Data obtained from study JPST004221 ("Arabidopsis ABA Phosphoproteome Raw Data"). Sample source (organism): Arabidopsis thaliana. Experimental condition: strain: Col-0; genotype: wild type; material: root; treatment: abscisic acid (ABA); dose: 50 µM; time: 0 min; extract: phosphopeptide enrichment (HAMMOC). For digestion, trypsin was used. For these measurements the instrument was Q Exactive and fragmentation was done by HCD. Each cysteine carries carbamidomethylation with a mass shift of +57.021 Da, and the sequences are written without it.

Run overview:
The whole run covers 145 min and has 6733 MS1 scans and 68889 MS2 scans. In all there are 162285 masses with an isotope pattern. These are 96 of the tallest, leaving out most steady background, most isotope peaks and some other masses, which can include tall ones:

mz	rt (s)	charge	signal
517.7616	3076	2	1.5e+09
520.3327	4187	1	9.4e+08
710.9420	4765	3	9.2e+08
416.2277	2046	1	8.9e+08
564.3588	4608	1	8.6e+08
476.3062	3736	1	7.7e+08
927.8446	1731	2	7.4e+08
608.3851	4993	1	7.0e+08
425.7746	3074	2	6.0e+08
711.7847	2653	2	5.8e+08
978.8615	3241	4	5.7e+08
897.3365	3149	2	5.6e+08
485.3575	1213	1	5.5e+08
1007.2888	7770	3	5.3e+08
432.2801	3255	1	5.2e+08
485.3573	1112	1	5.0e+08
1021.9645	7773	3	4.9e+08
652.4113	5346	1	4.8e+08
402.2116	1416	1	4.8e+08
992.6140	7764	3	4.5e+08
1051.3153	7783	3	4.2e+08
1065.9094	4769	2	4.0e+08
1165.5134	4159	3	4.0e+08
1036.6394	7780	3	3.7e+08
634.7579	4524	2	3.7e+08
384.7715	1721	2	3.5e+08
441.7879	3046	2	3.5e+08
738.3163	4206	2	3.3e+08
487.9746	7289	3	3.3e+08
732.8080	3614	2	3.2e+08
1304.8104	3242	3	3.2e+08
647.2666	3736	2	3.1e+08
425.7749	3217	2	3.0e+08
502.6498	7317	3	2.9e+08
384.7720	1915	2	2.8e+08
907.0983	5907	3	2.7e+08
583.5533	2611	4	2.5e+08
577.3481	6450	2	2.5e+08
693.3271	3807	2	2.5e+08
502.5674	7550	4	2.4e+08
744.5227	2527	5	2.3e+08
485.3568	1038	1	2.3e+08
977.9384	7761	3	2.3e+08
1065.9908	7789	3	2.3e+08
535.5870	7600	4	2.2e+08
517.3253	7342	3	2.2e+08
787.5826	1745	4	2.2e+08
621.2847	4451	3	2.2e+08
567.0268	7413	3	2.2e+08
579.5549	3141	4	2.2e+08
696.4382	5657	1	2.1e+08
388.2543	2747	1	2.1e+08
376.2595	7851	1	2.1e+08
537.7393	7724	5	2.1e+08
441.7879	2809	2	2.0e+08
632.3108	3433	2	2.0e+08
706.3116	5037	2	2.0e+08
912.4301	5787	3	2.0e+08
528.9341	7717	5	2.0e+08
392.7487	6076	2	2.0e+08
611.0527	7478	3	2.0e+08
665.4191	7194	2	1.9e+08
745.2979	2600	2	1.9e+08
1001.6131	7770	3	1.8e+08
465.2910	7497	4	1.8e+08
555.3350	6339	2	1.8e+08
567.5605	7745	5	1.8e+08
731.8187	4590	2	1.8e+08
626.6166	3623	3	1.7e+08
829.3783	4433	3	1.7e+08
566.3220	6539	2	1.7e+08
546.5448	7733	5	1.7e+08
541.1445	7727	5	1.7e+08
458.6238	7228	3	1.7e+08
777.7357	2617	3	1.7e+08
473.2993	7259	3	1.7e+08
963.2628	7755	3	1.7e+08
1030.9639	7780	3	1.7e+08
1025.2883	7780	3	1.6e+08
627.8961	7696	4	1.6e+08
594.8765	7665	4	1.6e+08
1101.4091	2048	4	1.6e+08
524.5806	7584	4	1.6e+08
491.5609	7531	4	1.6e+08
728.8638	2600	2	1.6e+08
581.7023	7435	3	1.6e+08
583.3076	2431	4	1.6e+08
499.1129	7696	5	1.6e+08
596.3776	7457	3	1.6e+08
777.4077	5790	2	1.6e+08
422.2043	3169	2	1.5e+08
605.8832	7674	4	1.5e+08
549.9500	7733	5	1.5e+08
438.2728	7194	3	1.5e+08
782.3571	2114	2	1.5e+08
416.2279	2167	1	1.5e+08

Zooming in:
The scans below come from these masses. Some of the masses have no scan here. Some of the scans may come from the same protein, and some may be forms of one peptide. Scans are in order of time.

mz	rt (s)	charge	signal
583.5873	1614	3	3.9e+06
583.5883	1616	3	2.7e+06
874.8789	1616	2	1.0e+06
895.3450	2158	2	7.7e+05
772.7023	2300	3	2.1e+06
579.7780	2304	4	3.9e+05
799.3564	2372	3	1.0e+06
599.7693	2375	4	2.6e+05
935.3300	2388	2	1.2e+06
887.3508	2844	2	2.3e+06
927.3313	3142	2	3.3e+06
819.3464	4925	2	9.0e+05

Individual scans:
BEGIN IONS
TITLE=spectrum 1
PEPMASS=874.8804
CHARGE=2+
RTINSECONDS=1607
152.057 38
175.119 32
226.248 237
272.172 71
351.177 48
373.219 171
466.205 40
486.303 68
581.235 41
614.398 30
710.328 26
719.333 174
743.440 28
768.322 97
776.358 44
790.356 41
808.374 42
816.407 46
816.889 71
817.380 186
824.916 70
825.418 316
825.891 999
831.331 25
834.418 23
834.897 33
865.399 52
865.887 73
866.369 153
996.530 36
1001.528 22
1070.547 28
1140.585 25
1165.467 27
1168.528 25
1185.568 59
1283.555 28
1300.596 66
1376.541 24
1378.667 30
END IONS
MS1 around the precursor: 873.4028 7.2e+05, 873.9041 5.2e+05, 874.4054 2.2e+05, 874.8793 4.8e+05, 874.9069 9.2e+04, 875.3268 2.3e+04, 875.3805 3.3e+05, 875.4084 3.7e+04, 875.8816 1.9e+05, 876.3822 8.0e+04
Peak assignments: {"y1+ +R": 175.119, "y3+ +PT": 373.219, "y4+ +L": 486.303, "y5+ +K": 614.398, "y6+ +E": 743.440, "y8+ +EE": 1001.528, "y9+ +S[+79.9663]": 1168.528, "y10+ +D": 1283.555, "y12++ +HD": 768.322, "b3+ +VNH": 351.177, "b4+ +D": 466.205, "b5+ +D": 581.235, "b11+": 1376.541, "y9-H3PO4+": 1070.547, "y10-H3PO4+": 1185.568, "y11-H3PO4+": 1300.596, "y12-H3PO4++": 719.333, "y13-H3PO4++": 776.358, "b10-H3PO4+": 1165.467, "p-H3PO4++": 825.891, "p-NH3++": 866.369}
ID: VNHDDS[+79.9663]EEEKLPTR (99%)
Source protein: Regulator of Vps4 activity in the MVB pathway protein (ISTL5, F4ITF9)

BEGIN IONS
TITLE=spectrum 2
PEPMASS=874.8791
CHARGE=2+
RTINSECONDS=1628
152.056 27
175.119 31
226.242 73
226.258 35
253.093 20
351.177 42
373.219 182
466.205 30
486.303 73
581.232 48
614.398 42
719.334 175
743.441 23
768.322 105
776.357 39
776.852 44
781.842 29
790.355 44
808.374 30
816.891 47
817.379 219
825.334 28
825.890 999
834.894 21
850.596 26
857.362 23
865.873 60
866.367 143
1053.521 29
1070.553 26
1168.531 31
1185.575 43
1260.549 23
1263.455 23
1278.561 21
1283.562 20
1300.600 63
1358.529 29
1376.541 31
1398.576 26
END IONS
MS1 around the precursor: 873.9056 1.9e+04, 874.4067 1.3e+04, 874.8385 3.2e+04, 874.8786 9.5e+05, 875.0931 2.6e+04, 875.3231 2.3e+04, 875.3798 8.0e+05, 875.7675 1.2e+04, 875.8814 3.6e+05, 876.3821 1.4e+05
The same precursor as scan 1 and at about the same time. The peaks in common include scan 1's y1+, y3+, y4+, y5+, y6+, y9+, y10+ and y12++.
Peak assignments: {"y1+ +R": 175.119, "y3+ +PT": 373.219, "y4+ +L": 486.303, "y5+ +K": 614.398, "y6+ +E": 743.441, "y9+ +S[+79.9663]EE": 1168.531, "y10+ +D": 1283.562, "y11+ +D": 1398.576, "y12++ +H": 768.322, "b3+ +VNH": 351.177, "b4+ +D": 466.205, "b5+ +D": 581.232, "b10+": 1263.455, "b11+ +L": 1376.541, "y9-H3PO4+": 1070.553, "y10-H3PO4+": 1185.575, "y11-H3PO4+": 1300.600, "y12-H3PO4++": 719.334, "y13-H3PO4++": 776.357, "b11-H3PO4+": 1278.561, "b11-H2O+": 1358.529, "p-H3PO4++": 825.890, "p-H2O++": 865.873, "p-NH3++": 866.367, "int HD": 253.093, "y13-H3PO4++ isotope": 776.852}
ID: VNHDDS[+79.9663]EEEKLPTR (99%)
Source protein: Regulator of Vps4 activity in the MVB pathway protein (ISTL5, F4ITF9)

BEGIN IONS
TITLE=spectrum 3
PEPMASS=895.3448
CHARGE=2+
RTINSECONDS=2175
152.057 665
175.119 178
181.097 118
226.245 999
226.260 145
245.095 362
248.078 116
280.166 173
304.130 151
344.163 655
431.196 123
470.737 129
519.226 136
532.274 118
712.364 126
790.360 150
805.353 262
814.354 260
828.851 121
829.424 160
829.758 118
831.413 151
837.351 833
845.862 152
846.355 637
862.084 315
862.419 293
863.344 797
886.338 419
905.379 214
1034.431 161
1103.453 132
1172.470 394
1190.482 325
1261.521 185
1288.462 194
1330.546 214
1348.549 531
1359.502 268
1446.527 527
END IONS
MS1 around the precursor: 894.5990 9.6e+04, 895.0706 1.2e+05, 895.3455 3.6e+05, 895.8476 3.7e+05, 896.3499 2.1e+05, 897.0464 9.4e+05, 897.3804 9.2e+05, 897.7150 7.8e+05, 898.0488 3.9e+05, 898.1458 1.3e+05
Peak assignments: {"y1+ +R": 175.119, "y4+ +EVE": 532.274, "y6+ +EE": 790.360, "y7+ +D": 905.379, "y8+ +E": 1034.431, "y10+ +SS[+79.9663]": 1288.462, "y11+ +A": 1359.502, "y12+ +S": 1446.527, "b2+ +M[+15.9949]P": 245.095, "b3+ +V": 344.163, "b4+ +S": 431.196, "y9-H3PO4+": 1103.453, "y10-H3PO4+": 1190.482, "y11-H3PO4+": 1261.521, "y12-H3PO4+": 1348.549, "b2-CH4SO+": 181.097, "b3-CH4SO+": 280.166, "p-H3PO4++": 846.355, "p-CH4SO++": 863.344, "p-H2O++": 886.338}
ID: M[+15.9949]PVSASS[+79.9663]EDEEEVER (95%) or M[+15.9949]PVSAS[+79.9663]SEDEEEVER (5%)
The peaks do not settle the modification site.
Source protein: Regulator of Vps4 activity in the MVB pathway protein (ISTL5, F4ITF9)

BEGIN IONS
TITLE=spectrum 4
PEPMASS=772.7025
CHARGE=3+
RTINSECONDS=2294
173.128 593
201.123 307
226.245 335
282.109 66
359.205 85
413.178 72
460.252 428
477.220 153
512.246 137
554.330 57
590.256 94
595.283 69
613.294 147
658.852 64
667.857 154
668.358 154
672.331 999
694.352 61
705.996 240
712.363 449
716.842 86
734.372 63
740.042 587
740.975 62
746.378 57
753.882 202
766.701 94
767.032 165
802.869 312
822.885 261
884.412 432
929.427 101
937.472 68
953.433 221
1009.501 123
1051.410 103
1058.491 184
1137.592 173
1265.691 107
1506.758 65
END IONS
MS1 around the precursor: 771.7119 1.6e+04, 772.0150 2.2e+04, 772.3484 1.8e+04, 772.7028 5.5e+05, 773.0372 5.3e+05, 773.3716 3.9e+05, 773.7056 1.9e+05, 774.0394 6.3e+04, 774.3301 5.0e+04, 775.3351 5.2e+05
Peak assignments: {"y3+ +PSR": 359.205, "y4+ +T": 460.252, "y6+ +PD": 672.331, "y8+ +PD": 884.412, "y9+ +S[+79.9663]": 1051.410, "y10++ +K": 590.256, "y14++": 802.869, "y19++": 1058.491, "y19+++": 705.996, "b2+ +TV": 201.123, "b6+": 613.294, "b7+ +V": 712.363, "b9+ +PQ": 937.472, "b11+ +TV": 1137.592, "b12+ +K": 1265.691, "b13++ +S[+79.9663]": 716.842, "b15++ +PD": 822.885, "y9-H3PO4+": 953.433, "y9-H3PO4++": 477.220, "y14-H3PO4+": 1506.758, "y14-H3PO4++": 753.882, "y19-H3PO4++": 1009.501, "b6-H2O+": 595.283, "b7-H2O+": 694.352, "b13-H3PO4++": 667.857, "a2+": 173.128, "p-H3PO4+++": 740.042, "p-H2O+++": 766.701, "p-NH3+++": 767.032, "int TSSH": 413.178, "int PQTVK": 554.330, "b13-H3PO4++ isotope": 668.358}
ID: TVTSSHVPQTVKS[+79.9663]PDPDTPSR (99%)
Source protein: Regulator of Vps4 activity in the MVB pathway protein (ISTL5, F4ITF9)

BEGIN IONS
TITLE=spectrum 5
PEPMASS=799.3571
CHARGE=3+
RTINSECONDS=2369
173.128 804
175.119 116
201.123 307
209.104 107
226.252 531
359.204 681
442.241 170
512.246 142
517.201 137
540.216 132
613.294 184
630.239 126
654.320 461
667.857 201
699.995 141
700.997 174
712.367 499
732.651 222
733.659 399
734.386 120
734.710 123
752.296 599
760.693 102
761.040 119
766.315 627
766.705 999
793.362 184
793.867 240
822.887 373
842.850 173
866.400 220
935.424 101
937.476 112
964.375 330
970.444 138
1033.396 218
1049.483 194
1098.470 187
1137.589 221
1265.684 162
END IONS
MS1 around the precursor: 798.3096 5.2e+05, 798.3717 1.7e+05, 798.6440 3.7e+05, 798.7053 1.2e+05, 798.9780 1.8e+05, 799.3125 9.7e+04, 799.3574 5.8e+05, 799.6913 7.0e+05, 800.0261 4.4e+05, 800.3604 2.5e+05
Compared with scan 4, this peptide measures about 79.96 Da heavier. The peaks in common include that scan's b2+, b6+, b7+, b9+, b11+, b12+, b15++ and y3+. Moved by the same mass, divided by the ion's charge: scan 4's y4+ to 540.216, y6+ to 752.296, y8+ to 964.375, y10++ to 630.239, y14++ to 842.850.
Peak assignments: {"y1+ +R": 175.119, "y3+ +PS": 359.204, "y4+ +T[+79.9663]": 540.216, "y6+ +PD": 752.296, "y8+ +PD": 964.375, "y10++ +KS[+79.9663]": 630.239, "y14++": 842.850, "y19++": 1098.470, "y19+++": 732.651, "b2+ +TV": 201.123, "b6+": 613.294, "b7+ +V": 712.367, "b9+ +PQ": 937.476, "b11+ +TV": 1137.589, "b12+ +K": 1265.684, "b15++ +S[+79.9663]PD": 822.887, "y4-H3PO4+": 442.241, "y6-H3PO4+": 654.320, "y8-H3PO4+": 866.400, "y9-H3PO4+": 1033.396, "y9-H3PO4++": 517.201, "y14-H3PO4++": 793.867, "y19-H3PO4++": 1049.483, "b13-H3PO4++": 667.857, "b18-H3PO4++": 970.444, "a2+": 173.128, "p-H3PO4+++": 766.705}
ID: TVTSSHVPQTVKS[+79.9663]PDPDT[+79.9663]PSR (98%)
Source protein: Regulator of Vps4 activity in the MVB pathway protein (ISTL5, F4ITF9)

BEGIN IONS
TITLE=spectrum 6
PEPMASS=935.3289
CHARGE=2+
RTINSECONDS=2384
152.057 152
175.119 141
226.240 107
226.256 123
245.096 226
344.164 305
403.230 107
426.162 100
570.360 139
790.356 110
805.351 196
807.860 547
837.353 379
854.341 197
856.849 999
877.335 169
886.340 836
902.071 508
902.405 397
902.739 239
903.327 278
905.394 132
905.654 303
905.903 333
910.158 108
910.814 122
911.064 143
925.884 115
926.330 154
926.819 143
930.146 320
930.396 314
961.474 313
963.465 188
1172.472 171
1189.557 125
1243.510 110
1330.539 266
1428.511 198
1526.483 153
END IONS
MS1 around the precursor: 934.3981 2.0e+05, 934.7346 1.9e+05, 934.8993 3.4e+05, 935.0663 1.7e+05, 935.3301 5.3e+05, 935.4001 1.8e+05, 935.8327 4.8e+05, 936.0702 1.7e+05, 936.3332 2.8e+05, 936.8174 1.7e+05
Peak assignments: {"y1+ +R": 175.119, "y3+ +VE": 403.230, "y6+ +EEE": 790.356, "y12+": 1526.483, "b2+ +M[+15.9949]P": 245.096, "b3+ +V": 344.164, "y12-H3PO4+": 1428.511, "p-H3PO4++": 886.340, "p-CH4SO++": 903.327, "p-H2O++": 926.330, "p-NH3++": 926.819}
ID: M[+15.9949]PVSAS[+79.9663]S[+79.9663]EDEEEVER (40%) or M[+15.9949]PVS[+79.9663]ASS[+79.9663]EDEEEVER (30%) or M[+15.9949]PVS[+79.9663]AS[+79.9663]SEDEEEVER (20%)
The peaks do not settle the modification site.
Source protein: Regulator of Vps4 activity in the MVB pathway protein (ISTL5, F4ITF9)

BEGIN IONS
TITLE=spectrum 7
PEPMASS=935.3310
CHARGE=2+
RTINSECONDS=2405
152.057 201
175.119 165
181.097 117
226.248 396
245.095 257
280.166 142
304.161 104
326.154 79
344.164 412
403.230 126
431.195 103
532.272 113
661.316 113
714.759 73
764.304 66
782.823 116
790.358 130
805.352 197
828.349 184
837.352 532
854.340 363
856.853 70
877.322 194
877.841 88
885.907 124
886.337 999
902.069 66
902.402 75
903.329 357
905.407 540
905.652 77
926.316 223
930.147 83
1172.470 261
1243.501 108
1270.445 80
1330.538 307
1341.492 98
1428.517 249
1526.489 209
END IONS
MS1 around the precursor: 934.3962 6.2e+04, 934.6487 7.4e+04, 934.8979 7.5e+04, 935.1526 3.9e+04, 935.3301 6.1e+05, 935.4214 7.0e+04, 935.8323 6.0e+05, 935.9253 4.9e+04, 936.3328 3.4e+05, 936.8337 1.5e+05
Compared with scan 3, the neutral mass is about 79.97 Da heavier. Recurring here: that scan's b2+, b3+, b4+, y1+, y4+ and y6+. Moved by the same mass: scan 3's y12+ to 1526.489.
Peak assignments: {"y1+ +R": 175.119, "y2+ +E": 304.161, "y3+ +V": 403.230, "y4+ +E": 532.272, "y5+ +E": 661.316, "y6+ +E": 790.358, "y12+": 1526.489, "b2+ +M[+15.9949]P": 245.095, "b3+ +V": 344.164, "b4+ +S": 431.195, "y10-H3PO4+": 1270.445, "y11-H3PO4+": 1341.492, "y12-H3PO4+": 1428.517, "y12-H3PO4++": 714.759, "b2-CH4SO+": 181.097, "b3-CH4SO+": 280.166, "b3-H2O+": 326.154, "p-H3PO4++": 886.337, "p-CH4SO++": 903.329, "p-H2O++": 926.316}
ID: M[+15.9949]PVSAS[+79.9663]S[+79.9663]EDEEEVER (99%)
Source protein: Regulator of Vps4 activity in the MVB pathway protein (ISTL5, F4ITF9)

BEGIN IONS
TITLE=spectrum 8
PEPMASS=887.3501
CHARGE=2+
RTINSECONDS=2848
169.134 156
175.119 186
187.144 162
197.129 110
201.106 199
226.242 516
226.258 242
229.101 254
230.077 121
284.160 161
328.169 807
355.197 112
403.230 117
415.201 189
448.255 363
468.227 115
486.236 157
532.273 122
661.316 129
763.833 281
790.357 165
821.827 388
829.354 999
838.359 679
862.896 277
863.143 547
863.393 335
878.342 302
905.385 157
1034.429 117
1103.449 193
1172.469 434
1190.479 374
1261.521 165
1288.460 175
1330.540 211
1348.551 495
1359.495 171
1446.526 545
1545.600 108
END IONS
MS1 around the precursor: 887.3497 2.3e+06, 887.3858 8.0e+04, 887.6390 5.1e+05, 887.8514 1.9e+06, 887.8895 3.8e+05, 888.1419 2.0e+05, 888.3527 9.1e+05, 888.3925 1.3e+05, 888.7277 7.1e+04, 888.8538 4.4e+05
Compared with scan 3, this peptide measures about 15.99 Da lighter. Recurring here: scan 3's y1+, y4+, y6+, y7+, y8+, y10+, y11+ and y12+. Moved by the same mass: scan 3's b2+ to 229.101, b3+ to 328.169, b4+ to 415.201.
Peak assignments: {"y1+ +R": 175.119, "y3+ +VE": 403.230, "y4+ +E": 532.273, "y5+ +E": 661.316, "y6+ +E": 790.357, "y7+ +D": 905.385, "y8+ +E": 1034.429, "y10+ +SS[+79.9663]": 1288.460, "y11+ +A": 1359.495, "y12+ +S": 1446.526, "y13+ +V": 1545.600, "y14++ +P": 821.827, "b2+ +MP": 229.101, "b3+ +V": 328.169, "b4+ +S": 415.201, "b5+ +A": 486.236, "y9-H3PO4+": 1103.449, "y10-H3PO4+": 1190.479, "y11-H3PO4+": 1261.521, "y12-H3PO4+": 1348.551, "b5-H2O+": 468.227, "a2+": 201.106, "p-H3PO4++": 838.359, "p-H2O++": 878.342, "int PV-CO": 169.134, "int PV": 197.129, "int PVS": 284.160, "int PVSA": 355.197}
ID: MPVSASS[+79.9663]EDEEEVER (95%)
Source protein: Regulator of Vps4 activity in the MVB pathway protein (ISTL5, F4ITF9)

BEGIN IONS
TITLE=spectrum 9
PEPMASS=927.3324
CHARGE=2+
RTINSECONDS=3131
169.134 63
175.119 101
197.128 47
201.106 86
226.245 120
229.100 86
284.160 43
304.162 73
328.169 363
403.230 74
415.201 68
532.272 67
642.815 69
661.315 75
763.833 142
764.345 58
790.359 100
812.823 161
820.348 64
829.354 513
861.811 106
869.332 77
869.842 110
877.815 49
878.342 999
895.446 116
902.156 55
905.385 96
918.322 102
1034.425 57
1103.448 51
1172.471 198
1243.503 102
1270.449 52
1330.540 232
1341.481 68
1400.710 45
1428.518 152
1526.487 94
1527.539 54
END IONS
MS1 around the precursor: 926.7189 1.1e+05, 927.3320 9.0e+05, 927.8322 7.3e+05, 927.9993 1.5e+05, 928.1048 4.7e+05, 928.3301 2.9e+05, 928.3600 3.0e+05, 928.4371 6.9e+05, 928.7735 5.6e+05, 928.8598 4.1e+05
Compared with scan 8, the neutral mass is about 79.96 Da heavier. Shared peaks include that scan's b4+, y1+, y3+, y4+, y5+, y6+, y7+ and y8+. Moved by the same mass, divided by the ion's charge: that scan's y12+ to 1526.487, y14++ to 861.811.
Peak assignments: {"y1+ +R": 175.119, "y2+ +E": 304.162, "y3+ +V": 403.230, "y4+ +E": 532.272, "y5+ +E": 661.315, "y6+ +E": 790.359, "y7+ +D": 905.385, "y8+ +E": 1034.425, "y12+": 1526.487, "y14++ +PV": 861.811, "b2+ +MP": 229.100, "b3+ +V": 328.169, "b4+ +S": 415.201, "y9-H3PO4+": 1103.448, "y10-H3PO4+": 1270.449, "y11-H3PO4+": 1341.481, "y12-H3PO4+": 1428.518, "y14-H3PO4++": 812.823, "a2+": 201.106, "p-H3PO4++": 878.342, "p-H2O++": 918.322, "int PV-CO": 169.134, "int PV": 197.128, "int PVS": 284.160}
ID: MPVSAS[+79.9663]S[+79.9663]EDEEEVER (99%)
Source protein: Regulator of Vps4 activity in the MVB pathway protein (ISTL5, F4ITF9)

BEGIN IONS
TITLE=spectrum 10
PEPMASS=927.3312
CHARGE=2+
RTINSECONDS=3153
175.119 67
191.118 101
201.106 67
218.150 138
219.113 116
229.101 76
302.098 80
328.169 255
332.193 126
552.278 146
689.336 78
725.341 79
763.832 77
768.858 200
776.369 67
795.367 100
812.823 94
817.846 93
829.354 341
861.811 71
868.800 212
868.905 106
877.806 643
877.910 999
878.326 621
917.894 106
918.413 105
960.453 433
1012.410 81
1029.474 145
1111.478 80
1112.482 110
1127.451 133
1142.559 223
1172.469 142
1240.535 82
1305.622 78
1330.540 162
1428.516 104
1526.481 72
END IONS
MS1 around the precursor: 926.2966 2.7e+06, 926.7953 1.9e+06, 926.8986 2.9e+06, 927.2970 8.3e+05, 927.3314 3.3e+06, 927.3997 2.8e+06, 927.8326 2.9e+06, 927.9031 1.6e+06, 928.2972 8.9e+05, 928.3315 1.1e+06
Peak assignments: {"y1+ +R": 175.119, "y12+": 1526.481, "y14++ +PV": 861.811, "b2+ +MP": 229.101, "b3+ +V": 328.169, "y12-H3PO4+": 1428.516, "y14-H3PO4++": 812.823, "a2+": 201.106}
ID: MPVSAS[+79.9663]S[+79.9663]EDEEEVER (40%) or MPVS[+79.9663]ASS[+79.9663]EDEEEVER (30%) or MPVS[+79.9663]AS[+79.9663]SEDEEEVER (15%)
The peaks do not settle the modification site.
Source protein: Regulator of Vps4 activity in the MVB pathway protein (ISTL5, F4ITF9)

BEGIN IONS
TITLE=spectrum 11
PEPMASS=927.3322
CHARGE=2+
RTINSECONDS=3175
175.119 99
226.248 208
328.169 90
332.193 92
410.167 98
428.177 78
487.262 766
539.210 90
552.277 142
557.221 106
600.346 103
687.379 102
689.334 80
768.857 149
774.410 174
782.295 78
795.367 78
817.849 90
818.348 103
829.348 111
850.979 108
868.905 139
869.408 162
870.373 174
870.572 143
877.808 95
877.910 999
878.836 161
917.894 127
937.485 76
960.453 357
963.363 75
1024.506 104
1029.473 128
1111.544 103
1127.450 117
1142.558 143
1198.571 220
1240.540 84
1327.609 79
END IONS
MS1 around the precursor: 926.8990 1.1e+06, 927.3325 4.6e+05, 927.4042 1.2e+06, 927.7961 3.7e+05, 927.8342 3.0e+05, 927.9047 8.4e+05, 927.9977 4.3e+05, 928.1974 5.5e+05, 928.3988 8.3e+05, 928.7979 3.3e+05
Peak assignments: {"y1+ +R": 175.119, "b3+ +MPV": 328.169}
ID: MPVS[+79.9663]ASS[+79.9663]EDEEEVER (25%) or MPVSAS[+79.9663]S[+79.9663]EDEEEVER (20%) or MPVS[+79.9663]AS[+79.9663]SEDEEEVER (15%)
The peaks do not settle the modification site.
Source protein: Regulator of Vps4 activity in the MVB pathway protein (ISTL5, F4ITF9), if the peptide is right

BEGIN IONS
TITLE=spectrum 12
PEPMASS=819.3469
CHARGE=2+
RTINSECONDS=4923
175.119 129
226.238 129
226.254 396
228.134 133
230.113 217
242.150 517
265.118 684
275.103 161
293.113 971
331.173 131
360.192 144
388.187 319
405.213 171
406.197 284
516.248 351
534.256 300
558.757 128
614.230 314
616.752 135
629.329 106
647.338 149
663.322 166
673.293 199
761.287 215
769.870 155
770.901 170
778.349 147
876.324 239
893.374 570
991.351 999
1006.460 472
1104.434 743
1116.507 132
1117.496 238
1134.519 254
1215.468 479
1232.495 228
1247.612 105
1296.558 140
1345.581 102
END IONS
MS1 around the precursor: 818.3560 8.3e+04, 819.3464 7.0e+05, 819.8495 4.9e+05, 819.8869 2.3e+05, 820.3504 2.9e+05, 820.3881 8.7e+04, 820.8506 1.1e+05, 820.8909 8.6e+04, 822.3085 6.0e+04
Peak assignments: {"y1+ +R": 175.119, "y5+": 614.230, "y7+ +DF": 876.324, "y8+ +D": 991.351, "y9+ +I": 1104.434, "y10+ +Q": 1232.495, "y10++": 616.752, "y11+ +I": 1345.581, "y11++": 673.293, "b2+ +EY": 293.113, "b3+ +I": 406.197, "b4+ +Q": 534.256, "b5+ +I": 647.338, "y3-H3PO4+": 331.173, "y6-H3PO4+": 663.322, "y7-H3PO4+": 778.349, "y8-H3PO4+": 893.374, "y10-H3PO4+": 1134.519, "y10-NH3+": 1215.468, "y11-H3PO4+": 1247.612, "b2-H2O+": 275.103, "b3-H2O+": 388.187, "b4-H2O+": 516.248, "b5-H2O+": 629.329, "b8-H2O+": 1006.460, "a2+": 265.118, "int IQ": 242.150, "int YIQ": 405.213}
ID: EYIQIDDFGQSS[+79.9663]R (65%) or EYIQIDDFGQS[+79.9663]SR (30%)
The peaks do not settle the modification site.
Source protein: Regulator of Vps4 activity in the MVB pathway protein (ISTL5, F4ITF9)

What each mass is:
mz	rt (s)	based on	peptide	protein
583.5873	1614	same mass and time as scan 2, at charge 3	VNHDDS[+79.9663]EEEKLPTR	ISTL5
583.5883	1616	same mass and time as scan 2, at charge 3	VNHDDS[+79.9663]EEEKLPTR	ISTL5
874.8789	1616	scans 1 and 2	VNHDDS[+79.9663]EEEKLPTR	ISTL5
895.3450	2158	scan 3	M[+15.9949]PVSASS[+79.9663]EDEEEVER (site uncertain)	ISTL5
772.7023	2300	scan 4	TVTSSHVPQTVKS[+79.9663]PDPDTPSR	ISTL5
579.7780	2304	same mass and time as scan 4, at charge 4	TVTSSHVPQTVKS[+79.9663]PDPDTPSR	ISTL5
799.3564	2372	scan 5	TVTSSHVPQTVKS[+79.9663]PDPDT[+79.9663]PSR	ISTL5
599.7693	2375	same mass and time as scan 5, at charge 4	TVTSSHVPQTVKS[+79.9663]PDPDT[+79.9663]PSR	ISTL5
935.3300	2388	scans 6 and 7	M[+15.9949]PVSAS[+79.9663]S[+79.9663]EDEEEVER	ISTL5
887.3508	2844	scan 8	MPVSASS[+79.9663]EDEEEVER	ISTL5
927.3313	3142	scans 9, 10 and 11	MPVSAS[+79.9663]S[+79.9663]EDEEEVER	ISTL5
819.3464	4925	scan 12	EYIQIDDFGQSS[+79.9663]R (site uncertain)	ISTL5

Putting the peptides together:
- Scans 1, 2, 3, 4, 5, 6, 7, 8, 9, 10 and 12: 4 peptides of Regulator of Vps4 activity in the MVB pathway protein (ISTL5, F4ITF9). These scans cover residues 718-730, 781-794, 820-834 and 886-906 of its 937 residues. Scan 11 may belong here too.